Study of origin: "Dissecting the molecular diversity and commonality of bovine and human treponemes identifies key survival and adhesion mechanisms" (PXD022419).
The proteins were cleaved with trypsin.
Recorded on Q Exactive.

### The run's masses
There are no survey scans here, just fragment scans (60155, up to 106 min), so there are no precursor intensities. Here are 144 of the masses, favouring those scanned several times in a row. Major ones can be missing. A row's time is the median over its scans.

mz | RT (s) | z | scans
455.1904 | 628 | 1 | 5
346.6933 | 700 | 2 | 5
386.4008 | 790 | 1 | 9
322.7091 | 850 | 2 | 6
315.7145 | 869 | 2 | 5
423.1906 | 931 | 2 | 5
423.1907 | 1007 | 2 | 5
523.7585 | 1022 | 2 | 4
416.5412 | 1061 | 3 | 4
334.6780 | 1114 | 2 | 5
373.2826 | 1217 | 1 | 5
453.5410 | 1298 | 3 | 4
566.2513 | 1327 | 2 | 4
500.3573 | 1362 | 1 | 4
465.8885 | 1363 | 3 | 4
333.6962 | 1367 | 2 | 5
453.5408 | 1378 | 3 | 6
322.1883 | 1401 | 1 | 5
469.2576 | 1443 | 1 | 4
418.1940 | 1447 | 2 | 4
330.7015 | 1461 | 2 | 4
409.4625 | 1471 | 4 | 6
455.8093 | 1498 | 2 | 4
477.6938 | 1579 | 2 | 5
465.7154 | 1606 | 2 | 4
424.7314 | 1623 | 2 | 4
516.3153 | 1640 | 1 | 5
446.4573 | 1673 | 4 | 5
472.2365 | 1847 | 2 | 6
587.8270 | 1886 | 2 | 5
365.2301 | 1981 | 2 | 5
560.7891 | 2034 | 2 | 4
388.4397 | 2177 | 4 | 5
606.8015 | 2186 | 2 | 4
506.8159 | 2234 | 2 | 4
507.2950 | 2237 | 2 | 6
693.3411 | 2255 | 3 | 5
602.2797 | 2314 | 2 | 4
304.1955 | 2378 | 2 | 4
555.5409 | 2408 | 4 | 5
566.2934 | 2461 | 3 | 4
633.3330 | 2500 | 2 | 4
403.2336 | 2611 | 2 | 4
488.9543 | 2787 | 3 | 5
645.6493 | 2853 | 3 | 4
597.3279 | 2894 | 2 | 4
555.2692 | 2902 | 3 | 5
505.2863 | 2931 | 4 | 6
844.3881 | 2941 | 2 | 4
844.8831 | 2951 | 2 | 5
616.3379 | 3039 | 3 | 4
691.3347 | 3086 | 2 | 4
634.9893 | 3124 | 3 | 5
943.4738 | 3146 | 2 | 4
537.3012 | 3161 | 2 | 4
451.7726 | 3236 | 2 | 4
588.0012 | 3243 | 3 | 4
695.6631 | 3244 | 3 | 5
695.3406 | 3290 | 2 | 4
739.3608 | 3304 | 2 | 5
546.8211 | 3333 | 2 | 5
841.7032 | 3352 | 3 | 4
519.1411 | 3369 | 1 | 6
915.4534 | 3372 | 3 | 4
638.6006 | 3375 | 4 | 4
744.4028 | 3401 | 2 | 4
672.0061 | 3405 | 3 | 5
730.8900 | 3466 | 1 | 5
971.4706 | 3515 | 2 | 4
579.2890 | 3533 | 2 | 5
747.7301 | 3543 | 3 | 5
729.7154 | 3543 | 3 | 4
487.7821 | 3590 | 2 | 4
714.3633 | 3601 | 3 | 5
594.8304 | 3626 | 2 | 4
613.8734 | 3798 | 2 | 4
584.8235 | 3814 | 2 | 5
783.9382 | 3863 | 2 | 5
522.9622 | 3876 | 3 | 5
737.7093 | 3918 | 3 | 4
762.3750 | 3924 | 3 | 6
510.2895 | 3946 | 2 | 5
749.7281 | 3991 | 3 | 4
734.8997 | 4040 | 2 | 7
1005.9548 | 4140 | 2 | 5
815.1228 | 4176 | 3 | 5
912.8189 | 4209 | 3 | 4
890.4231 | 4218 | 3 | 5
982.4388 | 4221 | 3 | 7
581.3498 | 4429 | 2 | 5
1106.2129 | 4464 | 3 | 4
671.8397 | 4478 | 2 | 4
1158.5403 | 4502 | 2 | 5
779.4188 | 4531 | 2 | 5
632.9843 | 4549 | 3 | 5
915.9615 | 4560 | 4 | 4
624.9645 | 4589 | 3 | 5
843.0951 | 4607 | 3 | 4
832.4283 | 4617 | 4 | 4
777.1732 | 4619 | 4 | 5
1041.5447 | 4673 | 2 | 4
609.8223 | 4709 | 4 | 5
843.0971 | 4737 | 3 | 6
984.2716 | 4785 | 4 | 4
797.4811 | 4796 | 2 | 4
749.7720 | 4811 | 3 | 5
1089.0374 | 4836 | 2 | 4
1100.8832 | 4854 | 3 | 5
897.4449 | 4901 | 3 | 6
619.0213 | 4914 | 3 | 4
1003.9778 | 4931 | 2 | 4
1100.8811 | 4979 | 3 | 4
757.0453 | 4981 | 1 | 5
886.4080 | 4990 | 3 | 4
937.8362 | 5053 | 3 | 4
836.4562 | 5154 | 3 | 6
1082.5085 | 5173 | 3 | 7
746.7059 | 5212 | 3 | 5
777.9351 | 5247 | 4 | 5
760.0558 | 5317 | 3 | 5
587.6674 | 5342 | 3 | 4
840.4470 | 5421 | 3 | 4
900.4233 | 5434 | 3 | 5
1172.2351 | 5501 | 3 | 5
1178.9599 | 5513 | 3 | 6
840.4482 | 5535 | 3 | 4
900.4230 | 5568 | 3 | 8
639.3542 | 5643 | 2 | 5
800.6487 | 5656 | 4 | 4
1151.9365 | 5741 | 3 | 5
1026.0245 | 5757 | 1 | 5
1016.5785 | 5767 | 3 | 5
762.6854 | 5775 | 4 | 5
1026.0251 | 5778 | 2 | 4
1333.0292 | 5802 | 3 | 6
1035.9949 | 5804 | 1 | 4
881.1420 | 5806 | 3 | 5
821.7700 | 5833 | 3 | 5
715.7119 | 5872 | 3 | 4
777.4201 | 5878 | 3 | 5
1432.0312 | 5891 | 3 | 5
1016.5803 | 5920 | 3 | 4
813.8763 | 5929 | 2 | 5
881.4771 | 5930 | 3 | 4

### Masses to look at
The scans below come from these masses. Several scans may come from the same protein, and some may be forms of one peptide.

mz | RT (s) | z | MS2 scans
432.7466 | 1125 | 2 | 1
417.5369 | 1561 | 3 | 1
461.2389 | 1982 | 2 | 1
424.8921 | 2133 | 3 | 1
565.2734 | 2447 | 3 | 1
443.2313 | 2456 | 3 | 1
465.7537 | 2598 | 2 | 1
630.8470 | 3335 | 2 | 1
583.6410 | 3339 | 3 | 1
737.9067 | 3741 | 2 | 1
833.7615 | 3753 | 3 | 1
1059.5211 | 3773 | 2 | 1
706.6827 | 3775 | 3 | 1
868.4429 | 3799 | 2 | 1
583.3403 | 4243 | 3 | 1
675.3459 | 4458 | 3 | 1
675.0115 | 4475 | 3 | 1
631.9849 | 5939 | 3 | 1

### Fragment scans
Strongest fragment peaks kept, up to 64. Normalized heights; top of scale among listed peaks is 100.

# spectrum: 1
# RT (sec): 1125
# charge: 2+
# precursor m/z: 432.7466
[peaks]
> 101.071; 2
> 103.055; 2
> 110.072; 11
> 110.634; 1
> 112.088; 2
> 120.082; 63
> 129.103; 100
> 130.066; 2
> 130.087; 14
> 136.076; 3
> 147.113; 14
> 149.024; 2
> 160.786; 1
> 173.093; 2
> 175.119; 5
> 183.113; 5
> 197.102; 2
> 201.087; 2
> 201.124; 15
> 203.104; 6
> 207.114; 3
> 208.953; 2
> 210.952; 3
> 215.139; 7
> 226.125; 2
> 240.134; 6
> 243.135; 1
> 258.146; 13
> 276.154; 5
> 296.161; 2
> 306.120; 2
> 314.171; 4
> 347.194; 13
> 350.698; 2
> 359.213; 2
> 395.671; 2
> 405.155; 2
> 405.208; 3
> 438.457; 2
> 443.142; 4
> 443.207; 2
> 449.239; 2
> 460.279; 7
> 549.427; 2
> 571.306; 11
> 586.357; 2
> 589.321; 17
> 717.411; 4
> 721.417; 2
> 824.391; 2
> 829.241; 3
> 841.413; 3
Fragment annotation:
120.082,F immonium
129.103,y(1)-18
130.087,y(1)-17
147.113,y(1)
173.093,AE-28 internal
201.087,AE internal
215.139,EI-28 internal
243.135,EI internal
258.146,y(2)-18
276.154,y(2)
296.161,EIA-18 internal
314.171,EIA internal
347.194,y(3)
350.698,y(6)-17^2
359.213,y(6)^2
405.208,b(3)
460.279,y(4)
571.306,y(5)-18
589.321,y(5)
717.411,y(6)
Putative peptide: FKEIAEK (high)
From: Serine hydroxymethyltransferase (glyA, A0A0B7GS79, Treponema phagedenis)

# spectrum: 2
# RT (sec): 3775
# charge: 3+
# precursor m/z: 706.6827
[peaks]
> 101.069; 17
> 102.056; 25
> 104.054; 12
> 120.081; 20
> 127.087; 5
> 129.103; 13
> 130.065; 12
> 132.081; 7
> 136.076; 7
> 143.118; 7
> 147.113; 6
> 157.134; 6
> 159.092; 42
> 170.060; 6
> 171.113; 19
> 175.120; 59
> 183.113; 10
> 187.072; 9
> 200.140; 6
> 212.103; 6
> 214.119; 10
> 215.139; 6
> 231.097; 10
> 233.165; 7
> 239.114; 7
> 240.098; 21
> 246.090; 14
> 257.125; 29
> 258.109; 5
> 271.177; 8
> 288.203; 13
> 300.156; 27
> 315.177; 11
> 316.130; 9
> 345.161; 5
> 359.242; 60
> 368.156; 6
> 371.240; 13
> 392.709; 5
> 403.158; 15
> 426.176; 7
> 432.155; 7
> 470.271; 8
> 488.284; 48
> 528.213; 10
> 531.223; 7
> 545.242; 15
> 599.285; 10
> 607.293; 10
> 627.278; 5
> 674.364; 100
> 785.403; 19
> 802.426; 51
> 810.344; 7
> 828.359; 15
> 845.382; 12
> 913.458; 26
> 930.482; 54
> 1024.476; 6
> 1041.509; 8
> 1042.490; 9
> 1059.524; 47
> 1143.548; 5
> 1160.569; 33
Fragment annotation:
102.056,E immonium
104.054,M immonium
143.118,a(2)
159.092,W immonium
171.113,b(2)
175.120,y(1)
187.072,GE internal
214.119,NV internal
215.139,LT internal
231.097,TE internal
240.098,EQ-18 internal
246.090,MN internal
257.125,QQ internal
258.109,EQ internal
271.177,y(2)-17
288.203,y(2)
300.156,b(3)
316.130,WE internal
345.161,MNV internal
359.242,y(3)
392.709,y(6)-18^2
432.155,GEMN internal
470.271,y(4)-18
488.284,y(4)
528.213,b(5)-17
545.242,b(5)
627.278,b(6)-17
674.364,y(5)
785.403,y(6)-17
802.426,y(6)
828.359,b(8)-17
845.382,b(8)
913.458,y(7)-17
930.482,y(7)
1041.509,b(10)-18
1042.490,b(10)-17
1059.524,b(10)
1143.548,y(9)-17
1160.569,y(9)
Putative peptide: IGEMNVSNLTEQQWEALR (high)
From: Serine hydroxymethyltransferase (glyA, A0A0B7GS79, Treponema phagedenis)

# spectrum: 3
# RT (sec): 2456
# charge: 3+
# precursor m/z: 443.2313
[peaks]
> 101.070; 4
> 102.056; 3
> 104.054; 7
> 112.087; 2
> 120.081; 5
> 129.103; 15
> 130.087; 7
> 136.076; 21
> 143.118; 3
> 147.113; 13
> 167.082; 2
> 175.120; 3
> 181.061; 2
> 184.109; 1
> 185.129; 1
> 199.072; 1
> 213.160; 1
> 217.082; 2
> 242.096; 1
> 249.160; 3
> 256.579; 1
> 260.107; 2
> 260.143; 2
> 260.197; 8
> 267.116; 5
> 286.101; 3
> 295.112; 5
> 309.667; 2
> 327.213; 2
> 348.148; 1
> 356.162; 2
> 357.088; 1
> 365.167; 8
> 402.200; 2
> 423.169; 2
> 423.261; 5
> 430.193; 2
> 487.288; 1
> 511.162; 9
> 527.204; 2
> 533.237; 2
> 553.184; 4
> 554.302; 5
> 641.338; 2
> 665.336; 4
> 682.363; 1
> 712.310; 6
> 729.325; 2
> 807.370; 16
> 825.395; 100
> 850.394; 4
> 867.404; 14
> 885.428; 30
Fragment annotation:
101.070,Q immonium
102.056,E immonium
104.054,M immonium
129.103,y(1)-18
130.087,y(1)-17
136.076,Y immonium
147.113,y(1)
260.143,b(2)
260.197,y(2)
402.200,KESG internal
423.169,QMY internal
423.261,y(3)
533.237,b(5)
554.302,y(4)
665.336,y(5)-17
682.363,y(5)
Putative peptide: MKESGLQMYLK (high)
From: Serine hydroxymethyltransferase (glyA, A0A0B7GS79, Treponema phagedenis)

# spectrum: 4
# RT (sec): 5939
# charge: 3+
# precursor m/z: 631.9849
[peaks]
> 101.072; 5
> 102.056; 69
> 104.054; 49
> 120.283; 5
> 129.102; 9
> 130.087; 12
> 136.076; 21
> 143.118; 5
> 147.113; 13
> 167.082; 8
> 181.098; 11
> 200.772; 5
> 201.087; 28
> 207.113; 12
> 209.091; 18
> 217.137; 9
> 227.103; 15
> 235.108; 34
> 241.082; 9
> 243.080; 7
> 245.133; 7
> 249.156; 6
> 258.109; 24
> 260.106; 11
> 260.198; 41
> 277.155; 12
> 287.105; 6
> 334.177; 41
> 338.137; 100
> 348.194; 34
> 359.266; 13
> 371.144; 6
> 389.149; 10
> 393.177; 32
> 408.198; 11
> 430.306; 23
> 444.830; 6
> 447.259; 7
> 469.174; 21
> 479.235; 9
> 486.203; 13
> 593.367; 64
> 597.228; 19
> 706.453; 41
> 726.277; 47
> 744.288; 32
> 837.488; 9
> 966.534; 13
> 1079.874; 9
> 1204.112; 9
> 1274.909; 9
Fragment annotation:
101.072,Q immonium
102.056,a(1)
104.054,M immonium
129.102,y(1)-18
130.087,y(1)-17
136.076,Y immonium
147.113,y(1)
201.087,AE internal
207.113,YA-28 internal
209.091,b(2)-18
217.137,MI-28 internal
227.103,b(2)
235.108,YA internal
245.133,MI internal
258.109,QE internal
260.106,MQ internal
260.198,y(2)
277.155,IY internal
334.177,YAV internal
338.137,b(3)-18
348.194,IYA internal
359.266,y(3)
389.149,EMQ internal
408.198,MIY internal
430.306,y(4)
447.259,IYAV internal
469.174,b(4)-18
479.235,MIYA internal
486.203,PEMQ internal
593.367,y(5)
706.453,y(6)
726.277,b(6)-18
744.288,b(6)
837.488,y(7)
966.534,y(8)
Putative peptide: EPEMQEIAEMIYAVLK (high)
From: Serine hydroxymethyltransferase (glyA, A0A0B7GS79, Treponema phagedenis)

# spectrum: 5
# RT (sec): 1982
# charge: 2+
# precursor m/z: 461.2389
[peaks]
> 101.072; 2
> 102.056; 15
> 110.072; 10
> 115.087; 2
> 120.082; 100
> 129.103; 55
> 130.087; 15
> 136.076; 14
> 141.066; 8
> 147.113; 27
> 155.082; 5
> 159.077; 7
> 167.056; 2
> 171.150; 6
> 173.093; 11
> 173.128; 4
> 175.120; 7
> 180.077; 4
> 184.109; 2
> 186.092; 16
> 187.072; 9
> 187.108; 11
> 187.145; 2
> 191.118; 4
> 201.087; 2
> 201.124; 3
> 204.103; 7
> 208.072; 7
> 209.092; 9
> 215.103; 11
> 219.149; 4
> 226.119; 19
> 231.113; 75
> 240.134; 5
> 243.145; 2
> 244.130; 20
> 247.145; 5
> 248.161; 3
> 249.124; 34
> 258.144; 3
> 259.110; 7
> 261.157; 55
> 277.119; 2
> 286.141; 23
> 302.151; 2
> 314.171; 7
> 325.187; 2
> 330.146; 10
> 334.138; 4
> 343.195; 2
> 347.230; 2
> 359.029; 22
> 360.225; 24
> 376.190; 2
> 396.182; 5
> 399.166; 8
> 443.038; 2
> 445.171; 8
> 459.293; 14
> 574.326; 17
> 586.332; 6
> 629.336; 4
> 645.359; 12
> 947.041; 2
Fragment annotation:
102.056,a(1)
120.082,F immonium
129.103,y(1)-18
130.087,y(1)-17
147.113,y(1)
159.077,AD-28 internal
187.072,AD internal
187.108,DV-28 internal
215.103,DV internal
243.145,y(2)-18
244.130,y(2)-17
249.124,a(2)
259.110,b(2)-18
261.157,y(2)
277.119,b(2)
286.141,ADV internal
314.171,DVV internal
330.146,b(3)-18
334.138,FAD internal
343.195,y(3)-17
360.225,y(3)
445.171,b(4)-18
459.293,y(4)
574.326,y(5)
645.359,y(6)
Putative peptide: EFADVVNK (high)
From: Serine hydroxymethyltransferase (glyA, A0A0B7GS79, Treponema phagedenis)

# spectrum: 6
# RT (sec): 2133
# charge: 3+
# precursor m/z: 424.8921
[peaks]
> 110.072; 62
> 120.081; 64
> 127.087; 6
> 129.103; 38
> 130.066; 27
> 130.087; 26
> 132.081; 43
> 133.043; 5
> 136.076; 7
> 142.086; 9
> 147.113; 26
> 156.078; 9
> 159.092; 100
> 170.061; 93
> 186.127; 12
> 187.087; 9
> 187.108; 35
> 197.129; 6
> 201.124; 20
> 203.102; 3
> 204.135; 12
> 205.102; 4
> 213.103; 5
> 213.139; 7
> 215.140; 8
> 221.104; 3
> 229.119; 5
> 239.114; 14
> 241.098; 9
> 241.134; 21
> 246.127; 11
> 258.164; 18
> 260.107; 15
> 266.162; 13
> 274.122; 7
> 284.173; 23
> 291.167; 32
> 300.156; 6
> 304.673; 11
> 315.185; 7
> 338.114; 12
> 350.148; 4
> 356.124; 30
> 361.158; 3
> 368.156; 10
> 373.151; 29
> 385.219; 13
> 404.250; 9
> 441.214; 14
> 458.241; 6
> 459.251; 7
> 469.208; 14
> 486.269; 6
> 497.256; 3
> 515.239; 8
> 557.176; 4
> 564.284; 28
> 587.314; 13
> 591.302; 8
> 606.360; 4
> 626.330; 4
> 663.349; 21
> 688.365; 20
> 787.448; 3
Fragment annotation:
110.072,H immonium
129.103,y(1)-18
130.087,y(1)-17
147.113,y(1)
159.092,W immonium
266.162,y(2)-18
284.173,y(2)
300.156,ADI internal
373.151,b(3)
385.219,y(3)
486.269,y(4)
587.314,y(5)
688.365,y(6)
Putative peptide: WADIVTTTTHK (high)
From: Serine hydroxymethyltransferase (glyA, A0A0B7GS79, Treponema phagedenis)
Likely co-fragmented peptide: WVC[Carbamidomethyl]LSGK, 2+, precursor 425.22. Ions: y(2) 204.135, y(3) 291.167, y(4) 404.250, y(5) 564.284, y(6) 663.349

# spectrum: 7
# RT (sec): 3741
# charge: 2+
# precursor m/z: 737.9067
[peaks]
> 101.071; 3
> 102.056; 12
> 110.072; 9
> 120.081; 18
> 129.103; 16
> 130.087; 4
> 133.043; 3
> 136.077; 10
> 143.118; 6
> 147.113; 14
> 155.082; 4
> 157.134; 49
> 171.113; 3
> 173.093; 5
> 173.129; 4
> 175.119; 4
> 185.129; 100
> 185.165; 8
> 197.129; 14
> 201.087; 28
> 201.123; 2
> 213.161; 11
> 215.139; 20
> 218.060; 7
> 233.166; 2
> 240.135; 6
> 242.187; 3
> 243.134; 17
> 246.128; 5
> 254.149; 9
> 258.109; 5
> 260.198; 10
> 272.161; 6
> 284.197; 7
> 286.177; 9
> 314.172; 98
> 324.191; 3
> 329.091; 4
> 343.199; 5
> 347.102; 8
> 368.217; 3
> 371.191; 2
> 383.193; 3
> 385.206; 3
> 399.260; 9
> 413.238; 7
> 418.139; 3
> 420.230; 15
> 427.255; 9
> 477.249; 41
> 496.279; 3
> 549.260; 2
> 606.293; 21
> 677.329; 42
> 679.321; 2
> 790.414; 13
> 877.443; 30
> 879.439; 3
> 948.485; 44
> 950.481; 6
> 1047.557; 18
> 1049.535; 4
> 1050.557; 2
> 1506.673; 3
Fragment annotation:
102.056,E immonium
129.103,y(1)-18
130.087,y(1)-17
133.043,C(cam) immonium
143.118,VA-28 internal
147.113,y(1)
157.134,a(2)
171.113,VA internal
173.093,AE-28 internal
173.129,SI-28 internal
185.129,b(2)
185.165,IV-28 internal
201.087,AE internal
201.123,SI internal
213.161,IV internal
215.139,EI-28 internal
218.060,GC[Carbamidomethyl] internal
242.187,y(2)-18
243.134,EI internal
254.149,ASI-18 internal
258.109,AEG internal
260.198,y(2)
272.161,ASI internal
284.197,IVA internal
286.177,a(3)
314.172,b(3)
329.091,EGC[Carbamidomethyl]-18 internal
343.199,ASIA internal
347.102,EGC[Carbamidomethyl] internal
371.191,IAEG internal
399.260,a(4)
413.238,AEIV internal
418.139,AEGC[Carbamidomethyl] internal
420.230,y(3)
427.255,b(4)
477.249,y(4)
606.293,y(5)
677.329,y(6)
790.414,y(7)
877.443,y(8)
948.485,y(9)
1047.557,y(10)
Putative peptide: LAEIVASIAEGC[Carbamidomethyl]LK at M+1 (fairly high)
From: Phosphoribosylformylglycinamidine cyclo-ligase (purM, A0A0B7GSA3, Treponema phagedenis)

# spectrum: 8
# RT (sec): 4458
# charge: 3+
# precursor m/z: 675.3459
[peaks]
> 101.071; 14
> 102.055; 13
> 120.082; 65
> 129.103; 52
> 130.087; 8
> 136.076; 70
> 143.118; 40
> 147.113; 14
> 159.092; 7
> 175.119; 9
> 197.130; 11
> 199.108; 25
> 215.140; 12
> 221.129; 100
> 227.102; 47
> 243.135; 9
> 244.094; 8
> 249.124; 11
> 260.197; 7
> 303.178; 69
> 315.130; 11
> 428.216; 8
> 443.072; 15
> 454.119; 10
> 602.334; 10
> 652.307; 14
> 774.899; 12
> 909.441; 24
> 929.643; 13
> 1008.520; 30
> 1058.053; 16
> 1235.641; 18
Fragment annotation:
101.071,Q immonium
102.055,E immonium
120.082,F immonium
175.119,y(1)
199.108,PE-28 internal
215.140,EI-28 internal
221.129,a(2)
227.102,PE internal
243.135,EI internal
244.094,EN internal
249.124,b(2)
303.178,y(2)
315.130,AEN internal
428.216,IAEN internal
652.307,y(5)
774.899,y(13)^2
909.441,y(7)
1008.520,y(8)
1235.641,y(10)
Putative peptide: TFPEIAENIVKEFSDQR at M+1 (high)
From: Serine hydroxymethyltransferase (glyA, A0A0B7GS79, Treponema phagedenis)

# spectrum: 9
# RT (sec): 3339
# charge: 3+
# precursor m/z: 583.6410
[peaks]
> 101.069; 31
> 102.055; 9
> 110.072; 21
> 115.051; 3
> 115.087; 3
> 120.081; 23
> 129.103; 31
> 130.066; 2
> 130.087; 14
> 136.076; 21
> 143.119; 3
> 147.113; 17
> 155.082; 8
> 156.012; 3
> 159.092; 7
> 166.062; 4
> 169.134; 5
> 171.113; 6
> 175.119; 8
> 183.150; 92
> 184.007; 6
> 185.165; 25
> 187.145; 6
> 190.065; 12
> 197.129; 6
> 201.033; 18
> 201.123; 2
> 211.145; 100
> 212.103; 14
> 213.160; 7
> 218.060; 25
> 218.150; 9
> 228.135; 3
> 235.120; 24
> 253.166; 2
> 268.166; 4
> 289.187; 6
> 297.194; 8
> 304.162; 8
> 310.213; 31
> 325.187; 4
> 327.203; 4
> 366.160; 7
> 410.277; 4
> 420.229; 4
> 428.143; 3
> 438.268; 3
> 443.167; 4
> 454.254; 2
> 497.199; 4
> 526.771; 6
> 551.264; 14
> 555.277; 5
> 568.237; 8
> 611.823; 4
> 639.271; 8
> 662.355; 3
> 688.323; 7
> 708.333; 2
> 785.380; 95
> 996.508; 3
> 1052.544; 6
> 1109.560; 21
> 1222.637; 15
Fragment annotation:
110.072,H immonium
129.103,y(1)-18
130.087,y(1)-17
147.113,y(1)
190.065,a(2)
201.123,y(2)-17
212.103,GGP internal
218.060,b(2)
218.150,y(2)
228.135,LGG internal
268.166,GPL internal
289.187,y(3)
310.213,PLV internal
325.187,LGGP internal
327.203,VLGG internal
366.160,PHM internal
420.229,y(4)
497.199,PHMM internal
526.771,y(10)^2
551.264,y(5)
555.277,y(11)^2
568.237,PHMMA internal
611.823,y(12)^2
639.271,PHMMAA internal
688.323,y(6)
785.380,y(7)
1052.544,y(10)
1109.560,y(11)
1222.637,y(12)
Putative peptide: GC[Carbamidomethyl]PLVLGGPLPHMMAAK (high)
From: Serine hydroxymethyltransferase (glyA, A0A0B7GS79, Treponema phagedenis)

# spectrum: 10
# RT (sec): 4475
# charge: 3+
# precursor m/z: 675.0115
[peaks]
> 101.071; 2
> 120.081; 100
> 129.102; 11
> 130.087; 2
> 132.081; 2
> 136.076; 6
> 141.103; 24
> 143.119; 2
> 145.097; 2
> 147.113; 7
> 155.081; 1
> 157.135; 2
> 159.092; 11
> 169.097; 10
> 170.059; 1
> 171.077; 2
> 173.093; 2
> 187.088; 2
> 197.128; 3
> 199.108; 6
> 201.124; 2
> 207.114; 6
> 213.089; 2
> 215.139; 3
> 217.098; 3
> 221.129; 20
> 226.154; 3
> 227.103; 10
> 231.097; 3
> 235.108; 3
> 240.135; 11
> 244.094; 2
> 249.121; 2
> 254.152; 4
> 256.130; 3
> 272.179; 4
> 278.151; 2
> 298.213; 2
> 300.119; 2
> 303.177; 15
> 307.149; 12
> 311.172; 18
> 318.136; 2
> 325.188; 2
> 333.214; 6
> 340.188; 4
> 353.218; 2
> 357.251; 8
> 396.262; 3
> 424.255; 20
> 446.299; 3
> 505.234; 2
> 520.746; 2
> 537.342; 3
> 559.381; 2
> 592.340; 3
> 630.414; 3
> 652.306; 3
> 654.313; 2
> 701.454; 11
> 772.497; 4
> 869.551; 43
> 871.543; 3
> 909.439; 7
Fragment annotation:
101.071,Q immonium
120.081,F immonium
221.129,a(2)
249.121,b(2)
303.177,y(2)
340.188,PEI internal
505.234,y(4)
652.306,y(5)
909.439,y(7)
Putative peptide: TFPEIAENIVKEFSDQR (low)
From: Serine hydroxymethyltransferase (glyA, A0A0B7GS79, Treponema phagedenis), if the peptide is right
Likely co-fragmented peptide: FSTEVGLTATFPAAALISVK, 3+, precursor 675.04. Ions: y(1) 147.113, b(2) 235.108, y(3) 333.214, y(4) 446.299, y(5) 559.381, y(6) 630.414, y(7) 701.454

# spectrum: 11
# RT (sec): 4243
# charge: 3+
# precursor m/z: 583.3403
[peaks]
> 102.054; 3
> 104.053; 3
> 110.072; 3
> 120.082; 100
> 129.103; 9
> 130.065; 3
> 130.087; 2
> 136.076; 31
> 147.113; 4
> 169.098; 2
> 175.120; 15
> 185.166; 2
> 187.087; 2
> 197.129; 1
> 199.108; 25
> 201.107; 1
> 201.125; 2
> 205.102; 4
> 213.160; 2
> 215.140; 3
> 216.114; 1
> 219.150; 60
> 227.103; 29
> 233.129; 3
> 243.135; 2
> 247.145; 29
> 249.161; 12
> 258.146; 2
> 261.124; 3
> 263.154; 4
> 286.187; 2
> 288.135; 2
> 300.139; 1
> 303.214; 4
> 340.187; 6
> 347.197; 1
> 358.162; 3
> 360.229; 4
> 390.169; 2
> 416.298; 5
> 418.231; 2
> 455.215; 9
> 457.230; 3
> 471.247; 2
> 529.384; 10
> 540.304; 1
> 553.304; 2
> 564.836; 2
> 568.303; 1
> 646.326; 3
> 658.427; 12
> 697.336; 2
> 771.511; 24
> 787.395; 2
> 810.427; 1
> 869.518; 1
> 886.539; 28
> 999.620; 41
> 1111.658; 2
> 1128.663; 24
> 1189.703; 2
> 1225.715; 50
Fragment annotation:
102.054,E immonium
120.082,F immonium
136.076,Y immonium
175.120,y(1)
185.166,VL-28 internal
199.108,PE-28 internal
213.160,VL internal
215.140,EL-28 internal
219.150,a(2)
227.103,PE internal
233.129,YP-28 internal
243.135,EL internal
247.145,b(2)
261.124,YP internal
286.187,y(2)-17
303.214,y(2)
340.187,PEL internal
358.162,ELD internal
360.229,b(3)
390.169,YPE internal
416.298,y(3)
455.215,PELD internal
471.247,ELDL internal
529.384,y(4)
564.836,y(9)^2
568.303,PELDL internal
658.427,y(5)
771.511,y(6)
869.518,y(7)-17
886.539,y(7)
999.620,y(8)
1128.663,y(9)
1225.715,y(10)
Putative peptide: FVLYPELDLELLKR (high)
From: Serine hydroxymethyltransferase (glyA, A0A0B7GS79, Treponema phagedenis)

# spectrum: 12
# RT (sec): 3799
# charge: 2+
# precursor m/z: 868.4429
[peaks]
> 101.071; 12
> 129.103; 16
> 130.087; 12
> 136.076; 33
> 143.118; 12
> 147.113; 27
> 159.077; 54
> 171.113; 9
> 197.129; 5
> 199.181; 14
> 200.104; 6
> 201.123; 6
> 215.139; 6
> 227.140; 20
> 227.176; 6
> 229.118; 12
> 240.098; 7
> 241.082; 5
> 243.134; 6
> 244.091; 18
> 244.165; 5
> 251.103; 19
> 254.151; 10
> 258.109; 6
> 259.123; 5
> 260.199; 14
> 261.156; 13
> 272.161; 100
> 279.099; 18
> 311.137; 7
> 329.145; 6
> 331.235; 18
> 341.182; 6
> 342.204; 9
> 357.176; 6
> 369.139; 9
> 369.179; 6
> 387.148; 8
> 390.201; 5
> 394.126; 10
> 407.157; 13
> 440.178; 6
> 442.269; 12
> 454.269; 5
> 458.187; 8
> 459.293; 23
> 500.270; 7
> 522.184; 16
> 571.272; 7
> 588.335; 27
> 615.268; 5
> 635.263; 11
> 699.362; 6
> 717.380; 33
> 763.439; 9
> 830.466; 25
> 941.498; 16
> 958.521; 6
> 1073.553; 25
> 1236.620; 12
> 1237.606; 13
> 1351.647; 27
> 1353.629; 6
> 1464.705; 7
Fragment annotation:
101.071,Q immonium
129.103,y(1)-18
130.087,y(1)-17
136.076,Y immonium
143.118,GL-28 internal
147.113,y(1)
159.077,b(2)
171.113,GL internal
199.181,LL-28 internal
200.104,QA internal
201.123,LD-28 internal
215.139,IE-28 internal
227.176,LL internal
229.118,LD internal
240.098,EQ-18 internal
243.134,IE internal
244.091,DQ internal
244.165,a(3)
251.103,DY-28 internal
254.151,b(3)-18
258.109,EQ internal
260.199,y(2)
272.161,b(3)
279.099,DY internal
311.137,EQA-18 internal
329.145,EQA internal
331.235,y(3)
342.204,LLD internal
357.176,DQI internal
394.126,DYD internal
407.157,YDQ internal
442.269,y(4)-17
458.187,EEQA internal
459.293,y(4)
500.270,b(5)
522.184,DYDQ internal
588.335,y(5)
699.362,y(6)-18
717.380,y(6)
830.466,y(7)
941.498,y(8)-17
958.521,y(8)
1073.553,y(9)
1236.620,y(10)
1351.647,y(11)
1464.705,y(12)
Putative peptide: TGLLDYDQIEEQALK (high)
From: Serine hydroxymethyltransferase (glyA, A0A0B7GS79, Treponema phagedenis)

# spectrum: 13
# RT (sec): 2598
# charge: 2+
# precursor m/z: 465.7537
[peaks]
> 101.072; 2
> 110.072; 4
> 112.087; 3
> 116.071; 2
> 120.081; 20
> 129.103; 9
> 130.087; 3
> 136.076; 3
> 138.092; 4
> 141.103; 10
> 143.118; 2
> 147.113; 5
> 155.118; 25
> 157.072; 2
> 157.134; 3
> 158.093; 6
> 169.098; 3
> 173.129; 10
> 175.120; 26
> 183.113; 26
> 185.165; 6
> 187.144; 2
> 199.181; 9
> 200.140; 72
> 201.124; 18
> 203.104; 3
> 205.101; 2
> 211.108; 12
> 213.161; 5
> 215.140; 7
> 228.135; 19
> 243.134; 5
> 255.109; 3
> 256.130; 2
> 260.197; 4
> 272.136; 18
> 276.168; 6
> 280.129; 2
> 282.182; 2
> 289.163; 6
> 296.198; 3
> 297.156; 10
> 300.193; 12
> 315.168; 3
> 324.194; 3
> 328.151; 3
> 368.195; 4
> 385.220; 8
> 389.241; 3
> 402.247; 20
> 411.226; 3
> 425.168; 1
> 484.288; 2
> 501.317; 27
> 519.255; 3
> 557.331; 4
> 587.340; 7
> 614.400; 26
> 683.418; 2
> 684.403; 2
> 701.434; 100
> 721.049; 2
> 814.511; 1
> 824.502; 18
Fragment annotation:
129.103,y(1)-18
130.087,y(1)-17
147.113,y(1)
215.140,a(2)
243.134,b(2)
389.241,y(3)
557.331,y(5)
Putative peptide: IEMPALEK (fairly high)
From: Serine hydroxymethyltransferase (glyA, A0A0B7GS79, Treponema phagedenis)
Likely co-fragmented peptide: NLSLVINR, 2+, precursor 464.79. Ions: y(1) 175.120, b(2) 228.135, y(2) 289.163, b(3) 315.168, y(3) 402.247, y(4) 501.317, y(5) 614.400, y(6) 701.434, y(7) 814.511

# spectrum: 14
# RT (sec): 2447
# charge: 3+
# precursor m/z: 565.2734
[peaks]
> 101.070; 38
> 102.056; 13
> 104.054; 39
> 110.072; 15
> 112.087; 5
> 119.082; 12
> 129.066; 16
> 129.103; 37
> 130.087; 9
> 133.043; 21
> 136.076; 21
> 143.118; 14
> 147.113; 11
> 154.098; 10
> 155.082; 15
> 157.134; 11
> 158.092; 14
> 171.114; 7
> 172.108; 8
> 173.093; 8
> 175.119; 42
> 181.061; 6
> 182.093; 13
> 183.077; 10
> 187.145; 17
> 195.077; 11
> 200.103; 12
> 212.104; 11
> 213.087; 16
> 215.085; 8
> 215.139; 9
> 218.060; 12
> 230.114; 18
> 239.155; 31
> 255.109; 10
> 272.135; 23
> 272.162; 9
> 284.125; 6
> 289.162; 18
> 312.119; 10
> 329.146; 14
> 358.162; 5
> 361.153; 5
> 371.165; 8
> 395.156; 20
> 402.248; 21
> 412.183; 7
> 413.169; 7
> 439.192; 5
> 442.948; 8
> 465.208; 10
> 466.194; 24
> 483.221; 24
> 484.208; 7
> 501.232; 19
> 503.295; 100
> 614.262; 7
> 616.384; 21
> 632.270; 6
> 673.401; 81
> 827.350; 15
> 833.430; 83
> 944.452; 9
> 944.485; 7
Fragment annotation:
101.070,a(1)
102.056,E immonium
104.054,M immonium
112.087,R-17 immonium
133.043,C(cam) immonium
143.118,GI-28 internal
155.082,TA-18 internal
158.092,y(1)-17
171.114,GI internal
172.108,a(2)
173.093,TA internal
175.119,y(1)
182.093,b(2)-18
183.077,b(2)-17
187.145,IT-28 internal
200.103,b(2)
212.104,TQ-18 internal
215.139,IT internal
218.060,C[Carbamidomethyl]G internal
230.114,TQ internal
272.135,y(2)-17
272.162,GIT internal
289.162,y(2)
312.119,b(3)-17
329.146,b(3)
361.153,MTQ internal
402.248,y(3)
412.183,b(4)-18
413.169,b(4)-17
483.221,b(5)-18
484.208,b(5)-17
501.232,b(5)
503.295,y(4)
614.262,b(6)-18
616.384,y(5)
632.270,b(6)
673.401,y(6)
833.430,y(7)
944.452,y(8)-17
Putative peptide: QAETAMTQC[Carbamidomethyl]GITLNR (high)
From: Serine hydroxymethyltransferase (glyA, A0A0B7GS79, Treponema phagedenis)

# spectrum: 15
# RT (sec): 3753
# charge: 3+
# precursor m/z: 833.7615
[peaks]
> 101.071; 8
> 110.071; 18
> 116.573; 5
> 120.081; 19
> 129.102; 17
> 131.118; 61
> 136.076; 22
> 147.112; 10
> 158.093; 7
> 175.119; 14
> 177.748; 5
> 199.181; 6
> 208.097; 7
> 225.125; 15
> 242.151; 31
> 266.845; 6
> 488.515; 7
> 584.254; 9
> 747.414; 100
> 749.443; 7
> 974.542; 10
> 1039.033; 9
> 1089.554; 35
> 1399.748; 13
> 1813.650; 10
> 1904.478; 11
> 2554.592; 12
Fragment annotation:
101.071,Q immonium
110.071,H immonium
116.573,y(2)^2
120.081,F immonium
158.093,y(1)-17
175.119,y(1)
225.125,b(2)-17
242.151,b(2)
584.254,b(11)-17^2
747.414,y(7)
974.542,y(9)
1089.554,y(10)
Putative peptide: LQTGGTDNHLM[Oxidation]LIDVQPFGLTGR (fairly high)
From: Serine hydroxymethyltransferase (glyA, A0A0B7GS79, Treponema phagedenis)

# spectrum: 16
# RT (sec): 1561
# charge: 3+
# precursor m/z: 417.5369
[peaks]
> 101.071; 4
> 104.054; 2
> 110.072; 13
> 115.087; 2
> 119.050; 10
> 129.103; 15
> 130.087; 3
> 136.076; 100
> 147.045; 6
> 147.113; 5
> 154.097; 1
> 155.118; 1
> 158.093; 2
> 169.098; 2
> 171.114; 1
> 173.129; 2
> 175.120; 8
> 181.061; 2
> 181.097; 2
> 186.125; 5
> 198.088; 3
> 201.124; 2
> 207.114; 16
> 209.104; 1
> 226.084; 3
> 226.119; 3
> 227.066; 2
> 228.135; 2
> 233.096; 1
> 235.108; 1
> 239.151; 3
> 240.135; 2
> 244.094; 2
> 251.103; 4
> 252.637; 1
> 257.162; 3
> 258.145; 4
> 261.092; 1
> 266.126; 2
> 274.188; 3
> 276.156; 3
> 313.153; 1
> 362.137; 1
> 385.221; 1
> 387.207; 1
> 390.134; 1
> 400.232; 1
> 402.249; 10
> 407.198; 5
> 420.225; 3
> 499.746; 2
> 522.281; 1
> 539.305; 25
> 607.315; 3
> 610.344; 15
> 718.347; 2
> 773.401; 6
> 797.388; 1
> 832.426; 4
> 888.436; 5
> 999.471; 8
Fragment annotation:
101.071,Q immonium
110.072,H immonium
136.076,Y immonium
158.093,y(1)-17
175.120,y(1)
207.114,a(2)
209.104,AH internal
228.135,QV internal
235.108,b(2)
244.094,QD internal
257.162,y(2)-17
266.126,HQ internal
274.188,y(2)
385.221,y(3)-17
387.207,y(6)^2
402.249,y(3)
499.746,y(8)-18^2
522.281,y(4)-17
539.305,y(4)
610.344,y(5)
773.401,y(6)
888.436,y(7)
999.471,y(8)-17
Putative peptide: AYQDYAHQVR (high)
From: Serine hydroxymethyltransferase (glyA, A0A0B7GS79, Treponema phagedenis)
Likely co-fragmented peptide: YGKAPQSIMEK, 3+, precursor 417.89. Ions: y(1) 147.113, y(2) 276.156, y(3) 407.198, b(4) 420.225, y(5) 607.315, y(7) 832.426

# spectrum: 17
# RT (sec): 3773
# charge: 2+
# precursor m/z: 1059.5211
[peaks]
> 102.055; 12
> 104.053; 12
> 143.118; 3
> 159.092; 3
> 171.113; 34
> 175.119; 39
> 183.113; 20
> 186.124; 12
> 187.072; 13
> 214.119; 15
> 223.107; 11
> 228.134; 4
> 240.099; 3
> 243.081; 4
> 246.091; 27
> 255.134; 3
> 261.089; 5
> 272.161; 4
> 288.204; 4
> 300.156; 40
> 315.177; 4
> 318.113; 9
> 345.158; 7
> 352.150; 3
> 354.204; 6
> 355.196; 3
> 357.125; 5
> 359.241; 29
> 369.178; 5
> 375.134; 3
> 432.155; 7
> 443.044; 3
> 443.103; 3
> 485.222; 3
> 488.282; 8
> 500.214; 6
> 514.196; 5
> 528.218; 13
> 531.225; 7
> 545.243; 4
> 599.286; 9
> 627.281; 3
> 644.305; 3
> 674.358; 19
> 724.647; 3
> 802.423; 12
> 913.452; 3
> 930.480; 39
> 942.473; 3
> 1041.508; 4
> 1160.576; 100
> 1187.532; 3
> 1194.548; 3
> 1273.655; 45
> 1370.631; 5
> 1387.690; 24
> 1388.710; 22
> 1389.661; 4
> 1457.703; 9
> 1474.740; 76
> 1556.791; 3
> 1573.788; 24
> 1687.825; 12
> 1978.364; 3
The same neutral mass as scan 2, in a different charge state and at about the same time. The peaks in common include that scan's y(1), y(2), y(3), y(4), y(5), y(6), y(7) and y(9).
Fragment annotation:
102.055,E immonium
104.053,M immonium
143.118,a(2)
159.092,W immonium
171.113,b(2)
175.119,y(1)
186.124,NV-28 internal
187.072,GE internal
214.119,NV internal
228.134,NL internal
243.081,EM-18 internal
246.091,MN internal
261.089,EM internal
272.161,a(3)
288.204,y(2)
300.156,b(3)
318.113,GEM internal
345.158,MNV internal
357.125,EMN-18 internal
359.241,y(3)
375.134,EMN internal
432.155,GEMN internal
488.282,y(4)
528.218,b(5)-17
545.243,b(5)
627.281,b(6)-17
644.305,b(6)
674.358,y(5)
802.423,y(6)
913.452,y(7)-17
930.480,y(7)
1041.508,b(10)-18
1160.576,y(9)
1273.655,y(10)
1387.690,y(11)
1457.703,y(12)-17
1474.740,y(12)
1556.791,y(13)-17
1573.788,y(13)
1687.825,y(14)
Putative peptide: IGEMNVSNLTEQQWEALR (high)
From: Serine hydroxymethyltransferase (glyA, A0A0B7GS79, Treponema phagedenis)

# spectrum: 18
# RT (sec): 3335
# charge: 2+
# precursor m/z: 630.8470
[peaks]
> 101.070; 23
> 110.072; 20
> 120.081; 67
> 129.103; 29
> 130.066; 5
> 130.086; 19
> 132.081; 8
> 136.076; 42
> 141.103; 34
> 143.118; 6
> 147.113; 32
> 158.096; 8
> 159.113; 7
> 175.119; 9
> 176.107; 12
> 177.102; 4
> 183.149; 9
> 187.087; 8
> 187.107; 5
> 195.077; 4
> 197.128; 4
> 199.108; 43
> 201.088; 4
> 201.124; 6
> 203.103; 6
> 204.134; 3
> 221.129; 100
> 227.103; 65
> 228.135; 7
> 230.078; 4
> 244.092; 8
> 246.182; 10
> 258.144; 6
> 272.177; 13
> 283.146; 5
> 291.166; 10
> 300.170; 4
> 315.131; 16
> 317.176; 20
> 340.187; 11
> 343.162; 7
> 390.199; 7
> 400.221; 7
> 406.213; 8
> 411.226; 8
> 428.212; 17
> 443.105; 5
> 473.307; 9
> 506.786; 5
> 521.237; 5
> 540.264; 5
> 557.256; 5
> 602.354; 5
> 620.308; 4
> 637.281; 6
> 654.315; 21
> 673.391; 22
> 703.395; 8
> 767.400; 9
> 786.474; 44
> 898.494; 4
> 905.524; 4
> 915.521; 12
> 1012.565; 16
Fragment annotation:
120.081,F immonium
129.103,y(1)-18
130.086,y(1)-17
147.113,y(1)
221.129,a(2)
246.182,y(2)
315.131,AEN internal
340.187,PEI internal
411.226,PEIA internal
428.212,IAEN internal
473.307,y(4)
506.786,y(9)^2
540.264,PEIAE internal
602.354,y(5)
654.315,PEIAEN internal
673.391,y(6)
786.474,y(7)
898.494,y(8)-17
915.521,y(8)
1012.565,y(9)
Putative peptide: TFPEIAENIVK (high)
From: Serine hydroxymethyltransferase (glyA, A0A0B7GS79, Treponema phagedenis)

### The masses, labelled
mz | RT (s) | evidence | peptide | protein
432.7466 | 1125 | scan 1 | FKEIAEK | glyA
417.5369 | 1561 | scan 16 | AYQDYAHQVR | glyA
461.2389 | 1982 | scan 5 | EFADVVNK | glyA
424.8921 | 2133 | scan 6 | WADIVTTTTHK | glyA
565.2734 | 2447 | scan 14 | QAETAMTQC[Carbamidomethyl]GITLNR | glyA
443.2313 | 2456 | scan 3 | MKESGLQMYLK | glyA
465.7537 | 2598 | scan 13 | IEMPALEK | glyA
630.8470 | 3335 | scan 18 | TFPEIAENIVK | glyA
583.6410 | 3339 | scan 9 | GC[Carbamidomethyl]PLVLGGPLPHMMAAK | glyA
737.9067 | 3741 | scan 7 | LAEIVASIAEGC[Carbamidomethyl]LK at M+1 | purM
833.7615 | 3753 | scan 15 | LQTGGTDNHLM[Oxidation]LIDVQPFGLTGR | glyA
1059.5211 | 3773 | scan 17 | IGEMNVSNLTEQQWEALR | glyA
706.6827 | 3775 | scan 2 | IGEMNVSNLTEQQWEALR | glyA
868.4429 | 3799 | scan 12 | TGLLDYDQIEEQALK | glyA
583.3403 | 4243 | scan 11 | FVLYPELDLELLKR | glyA
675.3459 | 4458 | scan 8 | TFPEIAENIVKEFSDQR at M+1 | glyA
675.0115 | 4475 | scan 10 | TFPEIAENIVKEFSDQR (only a guess) | glyA, if the peptide is right
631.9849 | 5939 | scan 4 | EPEMQEIAEMIYAVLK | glyA

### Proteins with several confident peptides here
- Scans 1, 2, 3, 4, 5, 6, 8, 9, 11, 12, 13, 14, 15, 16, 17 and 18: 15 peptides of Serine hydroxymethyltransferase (glyA, A0A0B7GS79, Treponema phagedenis). These scans cover residues 1-11, 35-51, 138-163, 206-220, 242-248, 278-288, 303-327, 338-347, 364-401, 431-446 and 484-497 of its 501 residues. Scan 10 may belong here too.